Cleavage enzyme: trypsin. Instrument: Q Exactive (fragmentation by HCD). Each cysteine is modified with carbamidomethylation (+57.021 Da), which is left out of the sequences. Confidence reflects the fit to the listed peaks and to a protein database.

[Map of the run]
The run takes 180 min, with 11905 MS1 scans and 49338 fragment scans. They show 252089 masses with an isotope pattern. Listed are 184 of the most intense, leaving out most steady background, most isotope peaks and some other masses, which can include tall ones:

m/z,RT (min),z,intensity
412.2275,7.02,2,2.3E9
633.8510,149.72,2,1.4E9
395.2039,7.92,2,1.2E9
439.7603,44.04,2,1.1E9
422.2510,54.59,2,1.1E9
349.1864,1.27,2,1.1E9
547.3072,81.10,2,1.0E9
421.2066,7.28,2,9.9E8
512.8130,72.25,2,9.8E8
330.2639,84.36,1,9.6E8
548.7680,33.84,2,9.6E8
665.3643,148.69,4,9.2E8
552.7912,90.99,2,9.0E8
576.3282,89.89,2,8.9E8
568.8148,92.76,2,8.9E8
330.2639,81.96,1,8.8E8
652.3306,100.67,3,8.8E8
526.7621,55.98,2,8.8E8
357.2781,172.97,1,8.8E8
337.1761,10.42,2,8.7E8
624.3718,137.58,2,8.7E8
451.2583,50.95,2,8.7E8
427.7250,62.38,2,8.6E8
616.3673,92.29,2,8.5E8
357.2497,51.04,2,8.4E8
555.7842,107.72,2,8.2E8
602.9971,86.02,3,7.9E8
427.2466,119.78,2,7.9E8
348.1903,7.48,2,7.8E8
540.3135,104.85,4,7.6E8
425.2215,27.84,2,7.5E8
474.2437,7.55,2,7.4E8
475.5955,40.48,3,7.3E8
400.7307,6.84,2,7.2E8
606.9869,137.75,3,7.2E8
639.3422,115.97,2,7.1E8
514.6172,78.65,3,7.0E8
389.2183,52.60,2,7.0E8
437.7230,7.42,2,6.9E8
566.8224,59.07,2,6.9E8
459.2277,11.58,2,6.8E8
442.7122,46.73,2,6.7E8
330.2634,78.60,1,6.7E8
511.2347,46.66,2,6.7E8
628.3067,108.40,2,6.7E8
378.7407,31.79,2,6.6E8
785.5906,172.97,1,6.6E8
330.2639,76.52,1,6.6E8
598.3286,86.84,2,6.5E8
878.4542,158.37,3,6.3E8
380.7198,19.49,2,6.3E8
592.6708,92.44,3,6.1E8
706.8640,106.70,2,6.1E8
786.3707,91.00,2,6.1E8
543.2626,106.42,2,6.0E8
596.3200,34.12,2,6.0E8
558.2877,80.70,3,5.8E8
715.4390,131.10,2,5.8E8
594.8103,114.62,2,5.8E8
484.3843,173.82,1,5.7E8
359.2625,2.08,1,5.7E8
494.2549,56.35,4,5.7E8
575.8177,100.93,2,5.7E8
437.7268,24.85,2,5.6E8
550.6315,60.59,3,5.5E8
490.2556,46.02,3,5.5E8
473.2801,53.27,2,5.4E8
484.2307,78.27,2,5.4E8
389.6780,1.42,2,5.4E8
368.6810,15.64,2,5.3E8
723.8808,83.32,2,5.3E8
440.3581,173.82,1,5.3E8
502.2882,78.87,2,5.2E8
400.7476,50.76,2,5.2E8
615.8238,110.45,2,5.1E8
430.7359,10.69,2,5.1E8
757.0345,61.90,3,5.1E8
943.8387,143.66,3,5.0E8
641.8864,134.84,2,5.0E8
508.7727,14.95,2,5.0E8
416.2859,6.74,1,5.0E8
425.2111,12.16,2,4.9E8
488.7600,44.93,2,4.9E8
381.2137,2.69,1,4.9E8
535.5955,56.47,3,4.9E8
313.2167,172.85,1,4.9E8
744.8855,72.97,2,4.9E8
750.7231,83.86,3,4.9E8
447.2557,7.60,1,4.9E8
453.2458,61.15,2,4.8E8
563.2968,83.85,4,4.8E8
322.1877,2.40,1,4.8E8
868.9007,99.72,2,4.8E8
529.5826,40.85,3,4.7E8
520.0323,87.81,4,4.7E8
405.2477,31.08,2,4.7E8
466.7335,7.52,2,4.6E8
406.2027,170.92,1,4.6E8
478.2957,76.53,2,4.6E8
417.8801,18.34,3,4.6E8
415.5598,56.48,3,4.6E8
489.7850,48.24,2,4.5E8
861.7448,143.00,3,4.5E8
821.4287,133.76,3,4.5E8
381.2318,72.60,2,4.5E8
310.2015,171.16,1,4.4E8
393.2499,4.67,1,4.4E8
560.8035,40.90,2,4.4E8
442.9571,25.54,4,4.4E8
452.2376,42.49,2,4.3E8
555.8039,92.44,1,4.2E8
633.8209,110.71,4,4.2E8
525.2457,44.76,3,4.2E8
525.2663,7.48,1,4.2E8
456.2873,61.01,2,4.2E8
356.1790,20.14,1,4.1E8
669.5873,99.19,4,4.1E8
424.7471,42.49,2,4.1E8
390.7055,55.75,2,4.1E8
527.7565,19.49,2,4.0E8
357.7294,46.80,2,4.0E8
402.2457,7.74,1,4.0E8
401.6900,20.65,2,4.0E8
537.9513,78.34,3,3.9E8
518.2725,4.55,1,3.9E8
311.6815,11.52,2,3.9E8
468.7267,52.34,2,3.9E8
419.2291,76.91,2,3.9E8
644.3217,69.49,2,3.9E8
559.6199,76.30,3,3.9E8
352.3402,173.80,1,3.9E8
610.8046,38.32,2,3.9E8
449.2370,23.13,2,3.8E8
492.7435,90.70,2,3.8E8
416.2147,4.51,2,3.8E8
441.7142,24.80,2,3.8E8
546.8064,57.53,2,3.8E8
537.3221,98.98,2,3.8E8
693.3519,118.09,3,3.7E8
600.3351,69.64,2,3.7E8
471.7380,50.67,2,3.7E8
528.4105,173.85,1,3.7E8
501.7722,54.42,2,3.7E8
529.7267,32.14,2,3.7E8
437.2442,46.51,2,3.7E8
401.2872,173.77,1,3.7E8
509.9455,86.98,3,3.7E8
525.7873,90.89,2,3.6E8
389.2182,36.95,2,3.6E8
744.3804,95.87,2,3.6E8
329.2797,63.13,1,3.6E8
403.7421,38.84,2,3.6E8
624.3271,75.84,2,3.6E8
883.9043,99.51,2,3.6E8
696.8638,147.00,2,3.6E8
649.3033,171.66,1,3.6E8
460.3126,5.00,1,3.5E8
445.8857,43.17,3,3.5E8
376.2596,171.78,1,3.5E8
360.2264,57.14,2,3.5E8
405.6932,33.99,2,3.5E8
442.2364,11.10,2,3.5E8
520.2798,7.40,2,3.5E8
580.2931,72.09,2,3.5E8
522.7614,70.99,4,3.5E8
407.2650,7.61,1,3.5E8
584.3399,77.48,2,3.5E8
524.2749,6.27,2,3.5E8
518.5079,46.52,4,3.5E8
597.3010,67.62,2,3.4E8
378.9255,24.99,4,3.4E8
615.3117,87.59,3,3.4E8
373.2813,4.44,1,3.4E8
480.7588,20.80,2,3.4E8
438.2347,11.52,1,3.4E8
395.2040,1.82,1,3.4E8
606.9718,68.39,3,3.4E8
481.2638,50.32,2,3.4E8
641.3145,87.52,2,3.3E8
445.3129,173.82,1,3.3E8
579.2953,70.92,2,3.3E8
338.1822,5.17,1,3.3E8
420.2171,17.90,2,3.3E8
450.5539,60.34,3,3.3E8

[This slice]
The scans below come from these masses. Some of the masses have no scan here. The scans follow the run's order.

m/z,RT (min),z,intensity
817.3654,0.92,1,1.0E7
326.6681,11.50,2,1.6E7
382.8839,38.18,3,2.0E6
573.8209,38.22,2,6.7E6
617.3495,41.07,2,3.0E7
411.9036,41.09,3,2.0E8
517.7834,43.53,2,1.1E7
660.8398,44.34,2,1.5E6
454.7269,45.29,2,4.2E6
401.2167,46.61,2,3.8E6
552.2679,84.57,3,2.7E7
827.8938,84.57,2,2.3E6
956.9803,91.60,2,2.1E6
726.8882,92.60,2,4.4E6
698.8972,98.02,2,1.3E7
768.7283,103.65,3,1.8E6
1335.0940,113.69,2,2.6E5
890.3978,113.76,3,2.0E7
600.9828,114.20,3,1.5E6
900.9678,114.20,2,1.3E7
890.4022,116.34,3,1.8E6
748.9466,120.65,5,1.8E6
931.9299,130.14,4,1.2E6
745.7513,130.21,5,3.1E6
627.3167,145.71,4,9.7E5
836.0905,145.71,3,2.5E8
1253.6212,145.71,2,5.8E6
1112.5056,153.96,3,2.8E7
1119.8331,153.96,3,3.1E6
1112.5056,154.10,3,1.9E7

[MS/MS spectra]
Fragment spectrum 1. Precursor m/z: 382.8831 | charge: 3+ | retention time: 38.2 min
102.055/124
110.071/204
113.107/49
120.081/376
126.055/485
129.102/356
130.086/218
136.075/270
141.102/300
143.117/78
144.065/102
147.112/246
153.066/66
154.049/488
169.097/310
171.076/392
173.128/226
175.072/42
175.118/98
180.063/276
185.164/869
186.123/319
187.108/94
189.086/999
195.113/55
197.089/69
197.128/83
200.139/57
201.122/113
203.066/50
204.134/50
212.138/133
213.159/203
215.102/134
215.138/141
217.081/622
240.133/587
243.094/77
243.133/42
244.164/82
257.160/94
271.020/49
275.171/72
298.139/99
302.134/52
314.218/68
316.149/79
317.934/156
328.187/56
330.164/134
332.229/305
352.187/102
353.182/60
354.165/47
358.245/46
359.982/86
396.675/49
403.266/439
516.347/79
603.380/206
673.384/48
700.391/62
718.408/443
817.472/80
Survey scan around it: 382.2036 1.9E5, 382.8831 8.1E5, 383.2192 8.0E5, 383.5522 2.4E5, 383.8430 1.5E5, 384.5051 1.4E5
Possible sequences:
- ELSVESVKQK (99%)
Fragment ions:
ion	m/z
y1 +K	147.112
y2 +Q	275.171
y3 +K	403.266
y6 +ESV	718.408
y7 +V	817.472
b2 +EL	243.133
b3 +S	330.164
y1-H2O	129.102
y1-NH3	130.086
y2-H2O	257.160
y6-H2O	700.391
a1	102.055
a2	215.138

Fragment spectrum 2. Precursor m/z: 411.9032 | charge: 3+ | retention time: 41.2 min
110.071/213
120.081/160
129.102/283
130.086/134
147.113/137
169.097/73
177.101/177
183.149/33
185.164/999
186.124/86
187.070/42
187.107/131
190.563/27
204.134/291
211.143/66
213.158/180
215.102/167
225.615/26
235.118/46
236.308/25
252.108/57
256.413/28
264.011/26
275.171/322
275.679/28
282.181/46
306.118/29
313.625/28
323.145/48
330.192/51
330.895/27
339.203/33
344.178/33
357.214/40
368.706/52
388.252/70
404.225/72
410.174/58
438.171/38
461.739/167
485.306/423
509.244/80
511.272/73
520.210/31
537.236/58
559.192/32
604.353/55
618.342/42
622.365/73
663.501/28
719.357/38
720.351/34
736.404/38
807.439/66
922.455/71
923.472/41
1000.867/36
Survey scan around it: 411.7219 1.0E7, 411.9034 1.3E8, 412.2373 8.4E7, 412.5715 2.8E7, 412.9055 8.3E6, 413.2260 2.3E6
Possible sequences:
- VIVDANHPLAGK (99%)
Fragment ions:
ion	m/z
y1 +K	147.113
y2 +G	204.134
y3 +A	275.171
y4 +L	388.252
y5 +P	485.306
y6 +H	622.365
y7 +N	736.404
y7++	368.706
y8 +A	807.439
y8++	404.225
y9++ +D	461.739
y10++ +V	511.272
b2 +VI	213.158
y1-H2O	129.102
y1-NH3	130.086
y2-H2O	186.124
y2-NH3	187.107
a2	185.164
int. PL-CO	183.149
int. DA	187.070
int. PL	211.143
int. VD	215.102
int. HP	235.118
int. NH	252.108
int. PLA	282.181
int. ANH	323.145
int. PLAG	339.203
int. DANH	438.171
immonium H	110.071

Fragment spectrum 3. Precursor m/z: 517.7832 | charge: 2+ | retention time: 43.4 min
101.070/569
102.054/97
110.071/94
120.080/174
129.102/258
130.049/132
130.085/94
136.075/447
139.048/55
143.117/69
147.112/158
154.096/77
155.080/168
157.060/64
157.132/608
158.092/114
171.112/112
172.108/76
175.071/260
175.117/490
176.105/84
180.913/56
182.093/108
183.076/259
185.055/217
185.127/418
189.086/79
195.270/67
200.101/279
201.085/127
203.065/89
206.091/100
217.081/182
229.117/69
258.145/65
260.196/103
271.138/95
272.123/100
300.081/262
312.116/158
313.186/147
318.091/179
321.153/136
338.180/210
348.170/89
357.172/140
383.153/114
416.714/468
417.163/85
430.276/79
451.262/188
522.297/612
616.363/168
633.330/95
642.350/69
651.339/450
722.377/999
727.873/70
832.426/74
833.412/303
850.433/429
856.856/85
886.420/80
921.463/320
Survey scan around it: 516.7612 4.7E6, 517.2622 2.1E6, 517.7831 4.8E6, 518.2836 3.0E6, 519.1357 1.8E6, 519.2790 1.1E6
Possible sequences:
- IAQAEALYR (99%)
Fragment ions:
ion	m/z
y1 +R	175.117
y2 +Y	338.180
y3 +L	451.262
y4 +A	522.297
y5 +E	651.339
y6 +A	722.377
y7 +Q	850.433
y8 +A	921.463
b2 +IA	185.127
b3 +Q	313.186
y1-NH3	158.092
y2-NH3	321.153
y5-H2O	633.330
y7-H2O	832.426
y7-NH3	833.412
y7-H2O++	416.714
a2	157.132
int. AQ-CO	172.108
int. AE-H2O	183.076
int. AQ	200.101
int. AE	201.085
int. AQA	271.138
int. AEA	272.123
immonium Q	101.070
immonium E	102.054
immonium Y	136.075

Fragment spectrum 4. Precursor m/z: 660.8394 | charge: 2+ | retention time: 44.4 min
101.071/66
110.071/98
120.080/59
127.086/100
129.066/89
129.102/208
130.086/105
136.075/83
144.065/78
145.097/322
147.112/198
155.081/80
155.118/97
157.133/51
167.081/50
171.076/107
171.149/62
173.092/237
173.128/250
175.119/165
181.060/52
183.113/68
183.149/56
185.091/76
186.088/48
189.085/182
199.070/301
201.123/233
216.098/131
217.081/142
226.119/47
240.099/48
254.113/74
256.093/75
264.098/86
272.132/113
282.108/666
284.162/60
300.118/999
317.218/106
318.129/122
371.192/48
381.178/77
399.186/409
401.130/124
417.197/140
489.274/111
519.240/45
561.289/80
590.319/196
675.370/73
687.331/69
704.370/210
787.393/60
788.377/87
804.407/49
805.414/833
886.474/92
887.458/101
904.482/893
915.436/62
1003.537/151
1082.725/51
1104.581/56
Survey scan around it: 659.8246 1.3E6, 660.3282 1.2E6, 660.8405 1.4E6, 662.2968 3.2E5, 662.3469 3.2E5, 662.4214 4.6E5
Possible sequences:
- DTTVVTNTSLNR (99%)
Fragment ions:
ion	m/z
y1 +R	175.119
y4 +SLN	489.274
y5 +T	590.319
y6 +N	704.370
y7 +T	805.414
y8 +V	904.482
b2 +DT	217.081
b3 +T	318.129
b4 +V	417.197
y2-NH3	272.132
y8-H2O	886.474
y8-NH3	887.458
b2-H2O	199.070
b3-H2O	300.118
b4-H2O	399.186
a2	189.085
int. TV-CO	173.128
int. TV-H2O	183.113
int. TV	201.123
int. TN	216.098

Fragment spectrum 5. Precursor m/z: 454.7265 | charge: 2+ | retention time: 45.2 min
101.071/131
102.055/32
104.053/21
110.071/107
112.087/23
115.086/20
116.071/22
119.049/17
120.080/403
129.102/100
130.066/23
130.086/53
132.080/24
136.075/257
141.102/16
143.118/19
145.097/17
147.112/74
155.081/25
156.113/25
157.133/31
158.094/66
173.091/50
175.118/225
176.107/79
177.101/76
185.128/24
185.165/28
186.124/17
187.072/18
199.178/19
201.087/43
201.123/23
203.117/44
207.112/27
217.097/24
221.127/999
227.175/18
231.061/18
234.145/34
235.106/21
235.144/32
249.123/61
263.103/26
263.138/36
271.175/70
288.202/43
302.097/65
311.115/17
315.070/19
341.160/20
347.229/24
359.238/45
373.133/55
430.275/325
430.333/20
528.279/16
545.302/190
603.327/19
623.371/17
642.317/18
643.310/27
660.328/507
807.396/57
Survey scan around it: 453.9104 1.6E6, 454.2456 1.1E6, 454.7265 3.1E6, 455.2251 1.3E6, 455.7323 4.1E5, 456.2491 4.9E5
Possible sequences:
- TFDDAALR (99%)
Fragment ions:
ion	m/z
y1 +R	175.118
y2 +L	288.202
y3 +A	359.238
y4 +A	430.275
y5 +D	545.302
y6 +D	660.328
y7 +F	807.396
b2 +TF	249.123
y1-NH3	158.094
y2-NH3	271.175
y5-NH3	528.279
y6-H2O	642.317
a2	221.127
int. AL-CO	157.133
int. AL	185.128
int. DA	187.072
int. DD	231.061
int. FD-CO	235.106
int. FD	263.103
int. DDA	302.097
int. DDAA	373.133
immonium R-NH3	112.087
immonium F	120.080

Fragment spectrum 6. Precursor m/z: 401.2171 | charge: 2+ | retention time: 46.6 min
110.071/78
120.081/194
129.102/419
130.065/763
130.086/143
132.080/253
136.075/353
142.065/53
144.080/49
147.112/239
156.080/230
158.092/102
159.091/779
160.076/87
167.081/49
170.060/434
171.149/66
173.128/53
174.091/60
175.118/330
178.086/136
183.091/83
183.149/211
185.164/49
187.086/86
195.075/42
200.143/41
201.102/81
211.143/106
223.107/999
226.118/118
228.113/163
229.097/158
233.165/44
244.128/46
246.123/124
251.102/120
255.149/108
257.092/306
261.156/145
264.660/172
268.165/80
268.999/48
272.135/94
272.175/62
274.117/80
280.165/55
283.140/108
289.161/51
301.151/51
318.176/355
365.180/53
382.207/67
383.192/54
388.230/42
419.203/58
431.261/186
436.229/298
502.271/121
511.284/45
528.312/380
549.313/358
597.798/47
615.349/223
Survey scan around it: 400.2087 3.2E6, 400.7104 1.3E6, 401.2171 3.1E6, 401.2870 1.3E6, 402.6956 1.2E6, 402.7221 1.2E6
Possible sequences:
- WSPLGNK (99%)
Fragment ions:
ion	m/z
y1 +K	147.112
y2 +N	261.156
y3 +G	318.176
y4 +L	431.261
y5 +P	528.312
y5++	264.660
y6 +S	615.349
b2 +WS	274.117
y1-H2O	129.102
y1-NH3	130.086
y2-NH3	244.128
y3-NH3	301.151
y5-NH3	511.284
a2	246.123
int. PLG	268.165
int. PLGN	382.207
immonium W	159.091

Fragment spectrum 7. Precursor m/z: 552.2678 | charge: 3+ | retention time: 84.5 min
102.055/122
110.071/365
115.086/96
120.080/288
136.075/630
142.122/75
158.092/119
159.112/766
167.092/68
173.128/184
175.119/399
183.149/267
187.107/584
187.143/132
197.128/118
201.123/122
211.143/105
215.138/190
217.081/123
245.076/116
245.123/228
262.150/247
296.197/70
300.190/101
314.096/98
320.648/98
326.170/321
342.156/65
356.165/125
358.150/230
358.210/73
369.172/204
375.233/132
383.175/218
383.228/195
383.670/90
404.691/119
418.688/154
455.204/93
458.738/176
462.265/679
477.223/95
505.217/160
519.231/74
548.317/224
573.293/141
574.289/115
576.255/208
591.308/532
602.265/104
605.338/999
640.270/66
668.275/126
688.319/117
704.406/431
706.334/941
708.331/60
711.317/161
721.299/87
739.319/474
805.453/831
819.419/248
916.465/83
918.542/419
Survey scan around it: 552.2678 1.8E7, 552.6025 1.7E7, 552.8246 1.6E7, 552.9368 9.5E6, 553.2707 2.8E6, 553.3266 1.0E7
Possible sequences:
- YGHFYAPLDESLSR (99%)
Fragment ions:
ion	m/z
y1 +R	175.119
y2 +S	262.150
y3 +L	375.233
y4 +S	462.265
y5 +E	591.308
y6 +D	706.334
y7 +L	819.419
y8 +P	916.465
y8++	458.738
b3 +YGH	358.150
b4 +F	505.217
b5 +Y	668.275
b6 +A	739.319
b7++ +P	418.688
y1-NH3	158.092
y2-NH3	245.123
y3-NH3	358.210
y5-H2O	573.293
y6-H2O	688.319
b6-H2O	721.299
a4	477.223
a6	711.317
int. SL-CO	173.128
int. PL-CO	183.149
int. SL	201.123
int. PL	211.143
int. ES	217.081
int. DE	245.076
int. PLD	326.170
int. GHF	342.156
int. HFYA	519.231
immonium E	102.055
immonium H	110.071
immonium F	120.080
immonium Y	136.075

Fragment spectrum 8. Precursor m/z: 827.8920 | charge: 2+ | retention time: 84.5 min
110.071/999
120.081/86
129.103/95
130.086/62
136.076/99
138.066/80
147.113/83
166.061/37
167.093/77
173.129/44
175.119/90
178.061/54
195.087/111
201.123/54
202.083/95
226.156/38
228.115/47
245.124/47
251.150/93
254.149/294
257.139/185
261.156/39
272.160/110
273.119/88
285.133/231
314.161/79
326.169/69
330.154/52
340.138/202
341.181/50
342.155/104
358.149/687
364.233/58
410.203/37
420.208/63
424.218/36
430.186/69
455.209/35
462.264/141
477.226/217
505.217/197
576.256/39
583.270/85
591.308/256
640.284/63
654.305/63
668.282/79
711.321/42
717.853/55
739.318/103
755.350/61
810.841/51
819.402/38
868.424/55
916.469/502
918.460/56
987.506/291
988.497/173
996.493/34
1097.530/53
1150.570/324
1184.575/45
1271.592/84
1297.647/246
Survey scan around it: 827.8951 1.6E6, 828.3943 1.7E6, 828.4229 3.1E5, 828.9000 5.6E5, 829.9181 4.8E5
The same neutral mass as scan 7, in a different charge state and at about the same time. The peaks in common include that scan's b3, b4, b5, b6, y1, y4, y5 and y8.
Possible sequences:
- YGHFYAPLDESLSR (99%)
Fragment ions:
ion	m/z
y1 +R	175.119
y4 +SLS	462.264
y5 +E	591.308
y8 +PLD	916.469
y9 +A	987.506
y10 +Y	1150.570
y11 +F	1297.647
y12++ +H	717.853
b3 +YGH	358.149
b4 +F	505.217
b5 +Y	668.282
b6 +A	739.318
y2-NH3	245.124
b3-H2O	340.138
a3	330.154
a4	477.226
a5	640.284
a6	711.321
int. GH-CO	167.093
int. SL-CO	173.129
int. GH	195.087
int. SL	201.123
int. HF-CO	257.139
int. HF	285.133
int. PLD	326.169
int. GHF	342.155
int. PLDE	455.209
immonium H	110.071
immonium F	120.081
immonium Y	136.076

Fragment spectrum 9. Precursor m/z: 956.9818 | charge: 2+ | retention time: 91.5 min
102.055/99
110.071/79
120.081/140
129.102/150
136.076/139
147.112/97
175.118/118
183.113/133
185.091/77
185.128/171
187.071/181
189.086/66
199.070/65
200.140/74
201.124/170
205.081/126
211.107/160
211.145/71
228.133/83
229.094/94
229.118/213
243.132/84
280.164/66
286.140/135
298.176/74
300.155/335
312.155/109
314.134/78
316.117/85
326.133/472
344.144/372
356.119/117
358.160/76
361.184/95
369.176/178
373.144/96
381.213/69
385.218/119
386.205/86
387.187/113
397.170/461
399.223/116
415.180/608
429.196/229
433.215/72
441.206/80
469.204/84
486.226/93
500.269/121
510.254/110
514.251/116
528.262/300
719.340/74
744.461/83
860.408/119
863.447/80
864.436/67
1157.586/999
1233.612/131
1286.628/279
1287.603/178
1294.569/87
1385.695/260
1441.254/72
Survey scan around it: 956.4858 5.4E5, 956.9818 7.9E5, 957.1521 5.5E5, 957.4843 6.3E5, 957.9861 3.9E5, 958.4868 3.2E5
Possible sequences:
- EVDAIVEPSLSQVNAGER (99%)
Fragment ions:
ion	m/z
y1 +R	175.118
y3 +GE	361.184
y11	1157.586
y12 +E	1286.628
y13 +V	1385.695
b2 +EV	229.118
b3 +D	344.144
b4 +A	415.180
b5 +I	528.262
b2-H2O	211.107
b3-H2O	326.133
b4-H2O	397.170
b5-H2O	510.254
a1	102.055
a2	201.124
a4	387.187
a5	500.269
int. PS	185.091
int. AI	185.128
int. DA	187.071
int. QV-CO	200.140
int. QV	228.133
int. PSL-H2O	280.164
int. VDA	286.140
int. PSL	298.176
int. DAI	300.155
int. EPS	314.134
int. VDAI	399.223

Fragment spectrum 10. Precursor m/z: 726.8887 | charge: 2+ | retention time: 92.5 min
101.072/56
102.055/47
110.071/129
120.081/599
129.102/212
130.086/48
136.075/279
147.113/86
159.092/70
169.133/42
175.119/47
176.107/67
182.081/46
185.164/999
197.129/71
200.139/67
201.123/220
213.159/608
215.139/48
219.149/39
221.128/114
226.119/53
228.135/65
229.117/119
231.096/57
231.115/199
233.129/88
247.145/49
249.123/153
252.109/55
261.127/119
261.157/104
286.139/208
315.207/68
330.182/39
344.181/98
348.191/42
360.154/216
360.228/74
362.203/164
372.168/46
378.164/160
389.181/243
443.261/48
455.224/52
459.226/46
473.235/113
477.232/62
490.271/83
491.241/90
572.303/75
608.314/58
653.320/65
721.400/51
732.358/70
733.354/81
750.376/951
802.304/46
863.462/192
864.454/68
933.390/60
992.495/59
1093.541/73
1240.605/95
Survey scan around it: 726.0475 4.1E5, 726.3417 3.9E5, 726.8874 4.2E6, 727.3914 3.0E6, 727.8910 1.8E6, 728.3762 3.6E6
Possible sequences:
- IVFTEIPYQTNK (99%)
Fragment ions:
ion	m/z
y1 +K	147.113
y2 +N	261.157
y3 +T	362.203
y4 +Q	490.271
y5 +Y	653.320
y6 +P	750.376
y7 +I	863.462
y8 +E	992.495
y9 +T	1093.541
y10 +F	1240.605
b2 +IV	213.159
b3 +F	360.228
y1-H2O	129.102
y1-NH3	130.086
y4-NH3	473.235
y6-H2O	732.358
y6-NH3	733.354
b4-H2O	443.261
b5-H2O	572.303
a2	185.164
int. VF-CO	219.149
int. FT-CO	221.128
int. TE	231.096
int. VF	247.145
int. FT	249.123
int. VFT-H2O	330.182
int. TEI	344.181
int. VFT	348.191
int. FTE-H2O	360.154
int. FTE	378.164
int. PYQ	389.181
int. VFTE	477.232
immonium Q	101.072
immonium E	102.055
immonium F	120.081
immonium Y	136.075

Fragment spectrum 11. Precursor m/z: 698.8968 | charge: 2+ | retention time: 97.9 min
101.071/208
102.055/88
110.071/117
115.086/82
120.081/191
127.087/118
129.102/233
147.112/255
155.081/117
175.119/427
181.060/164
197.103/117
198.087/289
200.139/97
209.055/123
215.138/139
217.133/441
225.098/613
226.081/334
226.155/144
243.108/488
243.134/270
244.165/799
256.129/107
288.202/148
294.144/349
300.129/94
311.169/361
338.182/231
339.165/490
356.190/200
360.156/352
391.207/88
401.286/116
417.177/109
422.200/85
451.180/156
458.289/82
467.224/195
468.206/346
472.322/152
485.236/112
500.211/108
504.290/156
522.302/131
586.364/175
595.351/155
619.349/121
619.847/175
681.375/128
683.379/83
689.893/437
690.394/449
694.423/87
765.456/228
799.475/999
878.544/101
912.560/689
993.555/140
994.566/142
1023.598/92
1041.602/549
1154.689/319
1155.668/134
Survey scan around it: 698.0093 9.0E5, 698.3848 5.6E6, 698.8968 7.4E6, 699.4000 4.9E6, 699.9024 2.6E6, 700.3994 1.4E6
Possible sequences:
- QNLELVNNALLR (99%)
Fragment ions:
ion	m/z
y1 +R	175.119
y2 +L	288.202
y3 +L	401.286
y4 +A	472.322
y5 +N	586.364
y7 +VN	799.475
y8 +L	912.560
y9 +E	1041.602
y10 +L	1154.689
b2 +QN	243.108
b3 +L	356.190
b4 +E	485.236
y6-NH3	683.379
y9-H2O	1023.598
b2-H2O	225.098
b2-NH3	226.081
b3-H2O	338.182
b3-NH3	339.165
b4-H2O	467.224
b4-NH3	468.206
a1	101.071
p-H2O++	689.893
int. LE-CO	215.138
int. LE	243.134
int. NNA	300.129
immonium E	102.055
p-H2O++ isotope	690.394

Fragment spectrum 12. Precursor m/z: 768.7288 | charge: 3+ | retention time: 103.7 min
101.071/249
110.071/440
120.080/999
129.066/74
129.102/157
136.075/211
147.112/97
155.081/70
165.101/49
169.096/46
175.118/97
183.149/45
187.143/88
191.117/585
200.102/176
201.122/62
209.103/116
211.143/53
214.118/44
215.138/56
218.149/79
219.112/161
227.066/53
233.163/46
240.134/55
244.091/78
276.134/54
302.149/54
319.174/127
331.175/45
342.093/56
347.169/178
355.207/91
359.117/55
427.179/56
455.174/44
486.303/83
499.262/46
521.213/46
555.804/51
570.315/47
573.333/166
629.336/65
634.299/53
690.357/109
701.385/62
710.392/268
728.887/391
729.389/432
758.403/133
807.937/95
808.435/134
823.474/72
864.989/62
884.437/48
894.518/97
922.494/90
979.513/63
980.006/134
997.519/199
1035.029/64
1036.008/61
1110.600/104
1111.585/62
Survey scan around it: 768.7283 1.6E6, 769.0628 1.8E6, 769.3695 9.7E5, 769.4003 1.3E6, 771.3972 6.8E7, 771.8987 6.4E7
Possible sequences:
- AFQDDLVNYVGRPTPLYHAK (90%)
Fragment ions:
ion	m/z
y1 +K	147.112
y2 +A	218.149
y3 +H	355.207
y10++	570.315
y12++ +YV	701.385
y13++ +N	758.403
y14++ +V	807.937
y17++ +DDL	979.513
b2 +AF	219.112
b3 +Q	347.169
y1-H2O	129.102
y2-NH3	201.122
a2	191.117
a3	319.174
int. PL-CO	183.149
int. HA	209.103
int. PL	211.143
int. VN	214.118
int. QD	244.091
int. FQ	276.134
int. QDD	359.117
immonium Q	101.071
immonium H	110.071
immonium F	120.080
immonium Y	136.075
y14++ isotope	808.435
y17++ isotope	980.006

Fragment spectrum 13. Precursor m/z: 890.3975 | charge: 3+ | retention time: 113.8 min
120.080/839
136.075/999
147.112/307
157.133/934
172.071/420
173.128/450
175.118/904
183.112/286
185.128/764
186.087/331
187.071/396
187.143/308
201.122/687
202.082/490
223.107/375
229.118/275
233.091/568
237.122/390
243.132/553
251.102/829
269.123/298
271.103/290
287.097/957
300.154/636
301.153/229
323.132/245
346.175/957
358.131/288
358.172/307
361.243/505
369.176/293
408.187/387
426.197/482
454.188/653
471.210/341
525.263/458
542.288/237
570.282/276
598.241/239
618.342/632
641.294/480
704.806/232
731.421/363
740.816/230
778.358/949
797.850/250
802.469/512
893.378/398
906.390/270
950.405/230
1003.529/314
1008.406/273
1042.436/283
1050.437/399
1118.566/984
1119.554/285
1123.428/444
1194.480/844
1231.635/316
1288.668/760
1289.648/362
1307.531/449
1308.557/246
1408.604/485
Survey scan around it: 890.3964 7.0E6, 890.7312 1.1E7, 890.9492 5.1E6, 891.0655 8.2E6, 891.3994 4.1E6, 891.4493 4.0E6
Possible sequences:
- LADGNVSNSFANATIADDDHGFFDR (99%)
Fragment ions:
ion	m/z
y1 +R	175.118
y5	641.294
y6 +H	778.358
y7 +D	893.378
y8 +D	1008.406
y9 +D	1123.428
y10 +A	1194.480
y11 +I	1307.531
y12 +T	1408.604
y12++	704.806
y16++	906.390
y19++ +SNS	1050.437
b2 +LA	185.128
b3 +D	300.154
b5 +GN	471.210
b6 +V	570.282
b5-NH3	454.188
a2	157.133
a6	542.288
int. DGN	287.097
int. ADGN	358.131
immonium F	120.080

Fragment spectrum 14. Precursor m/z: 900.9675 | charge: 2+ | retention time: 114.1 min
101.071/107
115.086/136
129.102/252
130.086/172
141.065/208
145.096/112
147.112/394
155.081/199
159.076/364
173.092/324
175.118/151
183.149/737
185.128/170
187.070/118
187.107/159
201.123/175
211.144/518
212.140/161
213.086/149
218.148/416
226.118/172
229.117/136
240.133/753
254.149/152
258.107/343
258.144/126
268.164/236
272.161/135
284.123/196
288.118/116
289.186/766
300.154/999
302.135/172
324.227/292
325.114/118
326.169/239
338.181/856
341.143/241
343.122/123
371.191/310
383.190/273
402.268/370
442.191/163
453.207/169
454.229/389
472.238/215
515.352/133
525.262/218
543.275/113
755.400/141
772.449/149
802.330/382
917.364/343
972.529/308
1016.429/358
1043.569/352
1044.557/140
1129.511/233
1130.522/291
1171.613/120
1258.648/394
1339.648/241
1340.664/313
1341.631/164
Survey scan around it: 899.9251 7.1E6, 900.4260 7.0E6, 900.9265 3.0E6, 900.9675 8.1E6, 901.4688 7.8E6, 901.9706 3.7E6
Possible sequences:
- ADLATASQAAEQELIAAK (99%)
Fragment ions:
ion	m/z
y1 +K	147.112
y2 +A	218.148
y3 +A	289.186
y4 +I	402.268
y5 +L	515.352
y7 +QE	772.449
y9 +AE	972.529
y10 +A	1043.569
y12 +SQ	1258.648
b2 +AD	187.070
b3 +L	300.154
b4 +A	371.191
b5 +T	472.238
b6 +A	543.275
y1-H2O	129.102
y1-NH3	130.086
y2-NH3	201.123
b5-H2O	454.229
b6-H2O	525.262
a2	159.076
a3	272.161
immonium Q	101.071

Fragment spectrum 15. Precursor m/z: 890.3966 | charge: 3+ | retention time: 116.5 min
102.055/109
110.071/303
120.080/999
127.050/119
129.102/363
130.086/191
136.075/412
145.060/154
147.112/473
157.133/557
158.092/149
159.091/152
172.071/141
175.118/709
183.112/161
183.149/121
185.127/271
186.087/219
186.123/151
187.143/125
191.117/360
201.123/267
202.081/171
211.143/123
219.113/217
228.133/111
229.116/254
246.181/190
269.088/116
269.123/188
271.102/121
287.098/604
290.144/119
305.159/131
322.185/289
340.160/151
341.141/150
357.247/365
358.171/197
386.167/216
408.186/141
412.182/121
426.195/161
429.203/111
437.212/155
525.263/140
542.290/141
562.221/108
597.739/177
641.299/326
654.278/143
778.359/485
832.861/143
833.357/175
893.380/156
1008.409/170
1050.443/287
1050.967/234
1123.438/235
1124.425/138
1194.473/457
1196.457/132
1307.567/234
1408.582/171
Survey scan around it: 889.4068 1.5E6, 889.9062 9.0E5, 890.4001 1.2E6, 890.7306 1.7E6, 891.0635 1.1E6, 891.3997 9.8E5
The same precursor as scan 13, but 3 min later. The peaks in common include scan 13's y5, y6, y7, y8, y9, y10, y12 and y19++.
Possible sequences:
- LADGNVSNSFANATIADDDHGFFDR (99%)
Fragment ions:
ion	m/z
y1 +R	175.118
y2 +D	290.144
y3 +F	437.212
y3++	219.113
y5 +GF	641.299
y6 +H	778.359
y7 +D	893.380
y8 +D	1008.409
y9 +D	1123.438
y9++	562.221
y10 +A	1194.473
y10++	597.739
y11 +I	1307.567
y11++	654.278
y12 +T	1408.582
y15++ +ANA	832.861
y19++	1050.443
b2 +LA	185.127
y1-NH3	158.092
a2	157.133
int. GN	172.071
int. AN	186.087
int. SN	202.081
int. DGN	287.098
int. GNVS	358.171
int. DGNV	386.167
immonium H	110.071
immonium F	120.080
y15++ isotope	833.357

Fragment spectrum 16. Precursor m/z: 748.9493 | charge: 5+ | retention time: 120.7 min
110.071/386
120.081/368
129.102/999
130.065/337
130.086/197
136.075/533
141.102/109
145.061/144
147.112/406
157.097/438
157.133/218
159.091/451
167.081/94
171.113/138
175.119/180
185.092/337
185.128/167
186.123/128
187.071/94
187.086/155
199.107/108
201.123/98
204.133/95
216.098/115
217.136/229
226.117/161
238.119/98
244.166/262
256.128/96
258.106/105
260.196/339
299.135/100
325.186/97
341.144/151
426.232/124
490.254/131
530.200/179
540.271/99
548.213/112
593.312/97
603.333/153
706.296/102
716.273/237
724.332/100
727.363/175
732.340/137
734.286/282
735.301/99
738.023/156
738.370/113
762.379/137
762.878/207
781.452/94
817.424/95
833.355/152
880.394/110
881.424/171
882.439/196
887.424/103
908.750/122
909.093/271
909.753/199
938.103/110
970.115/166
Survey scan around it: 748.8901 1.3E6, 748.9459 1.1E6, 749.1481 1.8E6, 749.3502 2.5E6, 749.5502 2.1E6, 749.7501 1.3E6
Possible sequences:
- SGATCAWVPSPTGATLHAMHYHETNVM(ox)DVLDN(deam)IK (50%)
- SGATCAWVPSPTGATLHAM(ox)HYHETNVMDVLDN(deam)IK (20%)
- another sequence or form (30%)
The fragments leave the site open.
Fragment ions (first sequence):
ion	m/z
y1 +K	147.112
y2 +I	260.196
y4 +DN(deam)	490.254
y5 +L	603.333
y7 +DV	817.424
y24+++	908.750
y26+++ +PS	970.115
b2 +SG	145.061
b3 +A	216.098
b6 +TCA	548.213
b7 +W	734.286
b8 +V	833.355
y1-H2O	129.102
y1-NH3	130.086
b4-H2O	299.135
b6-H2O	530.200
b7-H2O	716.273
a7	706.296
int. PTG-H2O	238.119
int. PTG	256.128
immonium H	110.071
immonium Y	136.075
immonium W	159.091

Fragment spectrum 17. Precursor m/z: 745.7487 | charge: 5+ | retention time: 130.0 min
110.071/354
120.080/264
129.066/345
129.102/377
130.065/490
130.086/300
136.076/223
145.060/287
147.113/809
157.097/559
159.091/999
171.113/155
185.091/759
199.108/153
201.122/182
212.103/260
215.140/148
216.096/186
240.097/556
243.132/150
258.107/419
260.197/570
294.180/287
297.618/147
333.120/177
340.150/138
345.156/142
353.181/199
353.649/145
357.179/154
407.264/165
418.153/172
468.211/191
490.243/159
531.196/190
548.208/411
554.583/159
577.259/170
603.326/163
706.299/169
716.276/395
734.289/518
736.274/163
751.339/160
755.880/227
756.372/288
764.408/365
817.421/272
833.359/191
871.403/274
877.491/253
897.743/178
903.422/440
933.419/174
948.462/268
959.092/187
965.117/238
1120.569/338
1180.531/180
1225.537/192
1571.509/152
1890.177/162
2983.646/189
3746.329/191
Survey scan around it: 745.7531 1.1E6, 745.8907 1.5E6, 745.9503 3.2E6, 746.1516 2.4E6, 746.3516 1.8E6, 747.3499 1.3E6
Possible sequences:
- SGATCAWVPSPTGATLHAMHYHETNVMDVLDN(deam)IK (90%)
Fragment ions:
ion	m/z
y1 +K	147.113
y2 +I	260.197
y4 +DN(deam)	490.243
y5 +L	603.326
y7 +DV	817.421
y8 +M	948.462
y24+++	903.422
b2 +SG	145.060
b3 +A	216.096
b6 +TCA	548.208
b7 +W	734.289
b8 +V	833.359
y1-H2O	129.102
y1-NH3	130.086
b7-H2O	716.276
int. ATC	333.120
int. NVM	345.156
int. CAW	418.153
immonium H	110.071
immonium Y	136.076
immonium W	159.091

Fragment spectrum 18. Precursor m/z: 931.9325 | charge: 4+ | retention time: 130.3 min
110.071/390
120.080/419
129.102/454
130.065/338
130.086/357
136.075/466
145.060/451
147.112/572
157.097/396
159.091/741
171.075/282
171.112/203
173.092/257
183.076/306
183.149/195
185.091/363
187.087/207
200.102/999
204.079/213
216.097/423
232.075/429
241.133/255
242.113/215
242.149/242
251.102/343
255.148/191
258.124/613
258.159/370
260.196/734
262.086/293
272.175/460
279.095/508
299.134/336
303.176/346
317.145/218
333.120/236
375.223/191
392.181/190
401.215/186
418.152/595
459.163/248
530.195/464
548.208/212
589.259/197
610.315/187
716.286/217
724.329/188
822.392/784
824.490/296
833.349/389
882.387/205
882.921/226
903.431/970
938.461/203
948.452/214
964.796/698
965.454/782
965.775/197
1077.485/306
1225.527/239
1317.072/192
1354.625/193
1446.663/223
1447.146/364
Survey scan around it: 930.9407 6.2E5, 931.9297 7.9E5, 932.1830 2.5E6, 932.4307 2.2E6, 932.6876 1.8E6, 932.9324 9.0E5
The same neutral mass as scan 17, in a different charge state and at about the same time. The peaks in common include that scan's b2, b3, b6, b8, y1, y2 and y24+++.
Possible sequences:
- SGATCAWVPSPTGATLHAMHYHETNVMDVLDN(deam)IK (90%)
Fragment ions:
ion	m/z
y1 +K	147.112
y2 +I	260.196
y3 +N(deam)	375.223
y24++	1354.625
y24+++	903.431
y26+++ +PS	964.796
b2 +SG	145.060
b3 +A	216.097
b4 +T	317.145
b6 +CA	548.208
b8 +WV	833.349
y1-H2O	129.102
y1-NH3	130.086
b4-H2O	299.134
b5-H2O	459.163
b6-H2O	530.195
b7-H2O	716.286
int. ATC	333.120
int. CAW	418.152
immonium H	110.071
immonium Y	136.075
immonium W	159.091

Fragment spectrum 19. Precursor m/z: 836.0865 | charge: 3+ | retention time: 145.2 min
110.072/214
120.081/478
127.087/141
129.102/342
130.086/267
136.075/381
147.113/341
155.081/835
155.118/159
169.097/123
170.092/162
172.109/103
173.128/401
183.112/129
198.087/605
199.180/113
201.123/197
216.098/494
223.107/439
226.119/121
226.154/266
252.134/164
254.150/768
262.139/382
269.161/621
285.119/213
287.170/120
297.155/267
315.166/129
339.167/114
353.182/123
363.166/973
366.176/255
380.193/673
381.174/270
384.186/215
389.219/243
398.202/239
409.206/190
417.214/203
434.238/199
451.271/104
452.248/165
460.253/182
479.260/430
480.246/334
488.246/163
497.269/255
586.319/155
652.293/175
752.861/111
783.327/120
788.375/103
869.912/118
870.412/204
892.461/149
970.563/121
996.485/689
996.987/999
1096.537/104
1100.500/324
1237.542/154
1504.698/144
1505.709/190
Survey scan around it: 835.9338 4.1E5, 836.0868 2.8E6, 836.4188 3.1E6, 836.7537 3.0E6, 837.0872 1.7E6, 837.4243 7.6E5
Possible sequences:
- GGTVSIPGVYAGPIHGFLMGDAFDK (99%)
Fragment ions:
ion	m/z
y1 +K	147.113
y2 +D	262.139
y3 +F	409.206
y4 +A	480.246
y6 +GD	652.293
y7 +M	783.327
y10 +GFL	1100.500
y11 +H	1237.542
y14 +GPI	1504.698
y14++	752.861
y15++ +A	788.375
y16++ +Y	869.912
y19++ +PGV	996.485
y21++ +SI	1096.537
b3 +GGT	216.098
b4 +V	315.166
y1-H2O	129.102
y1-NH3	130.086
b3-H2O	198.087
b4-H2O	297.155
b5-H2O	384.186
b6-H2O	497.269
a4	287.170
int. AGP	226.119
int. PGV	254.150
int. PGVY	417.214
int. PGVYA	488.246
immonium H	110.072
immonium F	120.081
immonium Y	136.075
y16++ isotope	870.412
y19++ isotope	996.987
y14 isotope	1505.709

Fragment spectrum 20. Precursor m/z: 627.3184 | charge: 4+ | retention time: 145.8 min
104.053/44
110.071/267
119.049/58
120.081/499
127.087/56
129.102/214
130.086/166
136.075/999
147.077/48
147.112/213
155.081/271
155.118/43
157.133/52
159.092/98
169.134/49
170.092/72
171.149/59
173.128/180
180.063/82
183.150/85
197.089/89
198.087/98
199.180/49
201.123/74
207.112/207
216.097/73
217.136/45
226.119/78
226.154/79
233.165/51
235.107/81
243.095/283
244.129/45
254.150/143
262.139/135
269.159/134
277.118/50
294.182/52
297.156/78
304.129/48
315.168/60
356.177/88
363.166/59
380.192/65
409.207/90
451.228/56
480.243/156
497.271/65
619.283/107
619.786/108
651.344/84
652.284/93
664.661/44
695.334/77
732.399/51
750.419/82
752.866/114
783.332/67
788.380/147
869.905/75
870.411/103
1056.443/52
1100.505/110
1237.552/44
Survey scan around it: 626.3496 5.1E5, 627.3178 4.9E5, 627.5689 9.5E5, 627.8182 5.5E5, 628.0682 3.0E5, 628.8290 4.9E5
Same neutral mass as scan 19, at another charge. The peaks in common include that scan's y4, y6, y7, y10, y11, y14++, y15++ and y16++.
Possible sequences:
- GGTVSIPGVYAGPIHGFLMGDAFDK (99%)
Fragment ions:
ion	m/z
y1 +K	147.112
y2 +D	262.139
y3 +F	409.207
y4 +A	480.243
y6 +GD	652.284
y7 +M	783.332
y10 +GFL	1100.505
y11 +H	1237.552
y11++	619.283
y14++ +GPI	752.866
y15++ +A	788.380
y16++ +Y	869.905
y19+++ +PGV	664.661
b3 +GGT	216.097
b4 +V	315.168
y1-H2O	129.102
y1-NH3	130.086
y2-H2O	244.129
b3-H2O	198.087
b4-H2O	297.156
b6-H2O	497.271
b8-H2O	651.344
b9-H2O	750.419
int. PG-CO	127.087
int. PG	155.081
int. TV-CO	173.128
int. TV	201.123
int. YA-CO	207.112
int. AGP	226.119
int. YA	235.107
int. PGV	254.150
immonium M	104.053
immonium H	110.071
immonium F	120.081
immonium Y	136.075
y11++ isotope	619.786
y16++ isotope	870.411

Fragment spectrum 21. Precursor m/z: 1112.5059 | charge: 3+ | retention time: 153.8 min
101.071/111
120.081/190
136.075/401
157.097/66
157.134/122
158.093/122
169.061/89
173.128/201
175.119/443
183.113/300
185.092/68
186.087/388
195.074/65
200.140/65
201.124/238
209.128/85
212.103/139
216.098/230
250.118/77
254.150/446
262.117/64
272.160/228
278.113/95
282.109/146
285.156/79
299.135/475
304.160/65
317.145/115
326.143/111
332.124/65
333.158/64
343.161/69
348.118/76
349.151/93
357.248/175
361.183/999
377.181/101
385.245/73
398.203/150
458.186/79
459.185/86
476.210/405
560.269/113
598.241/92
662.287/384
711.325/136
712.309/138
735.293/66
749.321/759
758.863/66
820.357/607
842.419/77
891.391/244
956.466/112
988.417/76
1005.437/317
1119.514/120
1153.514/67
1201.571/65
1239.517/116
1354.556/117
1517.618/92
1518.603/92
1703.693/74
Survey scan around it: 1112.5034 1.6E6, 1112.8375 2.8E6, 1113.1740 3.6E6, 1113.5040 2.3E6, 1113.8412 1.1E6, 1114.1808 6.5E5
Possible sequences:
- LSAIDDNINYVSQTVGQYDSFNAASWDGER (99%)
Fragment ions:
ion	m/z
y1 +R	175.119
y2 +E	304.160
y3 +G	361.183
y4 +D	476.210
y5 +W	662.287
y6 +S	749.321
y7 +A	820.357
y8 +A	891.391
y9 +N	1005.437
y12 +DSF	1354.556
y13 +Y	1517.618
b2 +LS	201.124
b3 +A	272.160
b4 +I	385.245
b8	842.419
b9 +N	956.466
b10 +Y	1119.514
y1-NH3	158.093
y4-NH3	459.185
y9-NH3	988.417
b2-H2O	183.113
b3-H2O	254.150
b7-H2O	711.325
b7-NH3	712.309
b11-NH3	1201.571
a2	173.128
a4	357.248
int. VG	157.097
int. GQ	186.087
int. SQ	216.098
int. NY-CO	250.118
int. FN	262.117
int. NY	278.113
int. VGQ	285.156
int. SQT-H2O	299.135
int. SQT	317.145
int. DNI	343.161
int. GQY	349.151
int. NYV	377.181
int. IDDN	458.186
immonium Q	101.071
immonium F	120.081
immonium Y	136.075

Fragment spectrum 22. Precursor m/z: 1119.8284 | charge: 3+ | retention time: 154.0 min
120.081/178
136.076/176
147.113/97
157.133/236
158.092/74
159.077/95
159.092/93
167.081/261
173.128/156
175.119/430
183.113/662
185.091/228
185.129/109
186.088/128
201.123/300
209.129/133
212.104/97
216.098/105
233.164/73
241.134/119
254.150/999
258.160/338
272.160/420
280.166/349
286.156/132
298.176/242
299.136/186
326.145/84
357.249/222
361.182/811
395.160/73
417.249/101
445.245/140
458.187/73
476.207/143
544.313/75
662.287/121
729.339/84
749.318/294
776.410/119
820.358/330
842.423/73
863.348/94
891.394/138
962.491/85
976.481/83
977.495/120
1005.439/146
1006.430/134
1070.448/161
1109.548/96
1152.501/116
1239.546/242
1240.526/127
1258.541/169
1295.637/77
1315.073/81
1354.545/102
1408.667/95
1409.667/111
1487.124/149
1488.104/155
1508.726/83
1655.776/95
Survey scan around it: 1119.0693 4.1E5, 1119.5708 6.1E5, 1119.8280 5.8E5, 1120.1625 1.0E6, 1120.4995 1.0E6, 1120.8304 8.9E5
Possible sequences: none found

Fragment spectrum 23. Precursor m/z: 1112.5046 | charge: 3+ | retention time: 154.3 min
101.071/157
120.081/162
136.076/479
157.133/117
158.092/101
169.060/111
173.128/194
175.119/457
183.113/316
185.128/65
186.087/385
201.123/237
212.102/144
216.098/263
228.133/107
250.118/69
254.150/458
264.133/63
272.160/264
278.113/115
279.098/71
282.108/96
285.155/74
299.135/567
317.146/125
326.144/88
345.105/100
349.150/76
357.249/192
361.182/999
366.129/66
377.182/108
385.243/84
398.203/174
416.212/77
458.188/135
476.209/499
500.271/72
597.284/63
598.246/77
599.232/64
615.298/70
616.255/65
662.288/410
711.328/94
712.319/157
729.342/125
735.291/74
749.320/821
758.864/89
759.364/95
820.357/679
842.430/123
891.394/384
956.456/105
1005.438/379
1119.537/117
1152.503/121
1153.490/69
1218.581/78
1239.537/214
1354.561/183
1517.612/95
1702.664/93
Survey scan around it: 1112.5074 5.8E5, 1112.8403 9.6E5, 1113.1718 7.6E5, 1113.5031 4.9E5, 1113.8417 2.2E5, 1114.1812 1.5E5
The same precursor as scan 21. The peaks in common include that scan's y3, y4, y5, y6, y7, y8, y9 and y12.
Possible sequences:
- LSAIDDNINYVSQTVGQYDSFNAASWDGER (99%)
Fragment ions:
ion	m/z
y1 +R	175.119
y3 +GE	361.182
y4 +D	476.209
y5 +W	662.288
y6 +S	749.320
y7 +A	820.357
y8 +A	891.394
y9 +N	1005.438
y10 +F	1152.503
y11 +S	1239.537
y12 +D	1354.561
b2 +LS	201.123
b3 +A	272.160
b4 +I	385.243
b5 +D	500.271
b6 +D	615.298
b7 +N	729.342
b8 +I	842.430
b10 +NY	1119.537
y1-NH3	158.092
b2-H2O	183.113
b3-H2O	254.150
b6-H2O	597.284
b7-H2O	711.328
b7-NH3	712.319
a2	173.128
a4	357.249
int. AI-CO	157.133
int. AI	185.128
int. GQ	186.087
int. SQ	216.098
int. NI	228.133
int. NY-CO	250.118
int. NY	278.113
int. YD	279.098
int. VGQ	285.155
int. SQT-H2O	299.135
int. SQT	317.146
int. DDN	345.105
int. GQY	349.150
int. YDS	366.129
int. NYV	377.182
int. VSQT	416.212
int. IDDN	458.188
immonium Q	101.071
immonium F	120.081
immonium Y	136.076

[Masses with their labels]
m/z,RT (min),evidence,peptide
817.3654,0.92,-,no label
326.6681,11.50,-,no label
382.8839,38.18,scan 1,ELSVESVKQK
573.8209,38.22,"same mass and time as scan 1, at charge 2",ELSVESVKQK
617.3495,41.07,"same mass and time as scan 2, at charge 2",VIVDANHPLAGK
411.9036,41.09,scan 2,VIVDANHPLAGK
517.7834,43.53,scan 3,IAQAEALYR
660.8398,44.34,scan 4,DTTVVTNTSLNR
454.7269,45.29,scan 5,TFDDAALR
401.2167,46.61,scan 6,WSPLGNK
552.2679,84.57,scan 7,YGHFYAPLDESLSR
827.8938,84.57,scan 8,YGHFYAPLDESLSR
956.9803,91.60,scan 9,EVDAIVEPSLSQVNAGER
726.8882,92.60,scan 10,IVFTEIPYQTNK
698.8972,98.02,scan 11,QNLELVNNALLR
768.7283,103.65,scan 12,AFQDDLVNYVGRPTPLYHAK
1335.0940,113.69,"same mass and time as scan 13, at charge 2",LADGNVSNSFANATIADDDHGFFDR
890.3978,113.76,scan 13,LADGNVSNSFANATIADDDHGFFDR
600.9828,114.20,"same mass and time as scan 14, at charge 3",ADLATASQAAEQELIAAK
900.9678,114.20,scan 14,ADLATASQAAEQELIAAK
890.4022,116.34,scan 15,LADGNVSNSFANATIADDDHGFFDR
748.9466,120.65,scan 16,SGATCAWVPSPTGATLHAMHYHETNVM(ox)DVLDN(deam)IK (only a guess)
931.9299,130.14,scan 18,SGATCAWVPSPTGATLHAMHYHETNVMDVLDN(deam)IK
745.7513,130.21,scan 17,SGATCAWVPSPTGATLHAMHYHETNVMDVLDN(deam)IK
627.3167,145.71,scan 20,GGTVSIPGVYAGPIHGFLMGDAFDK
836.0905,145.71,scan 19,GGTVSIPGVYAGPIHGFLMGDAFDK
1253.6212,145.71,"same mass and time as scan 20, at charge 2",GGTVSIPGVYAGPIHGFLMGDAFDK
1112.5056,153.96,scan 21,LSAIDDNINYVSQTVGQYDSFNAASWDGER
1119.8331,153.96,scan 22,no label
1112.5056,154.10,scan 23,LSAIDDNINYVSQTVGQYDSFNAASWDGER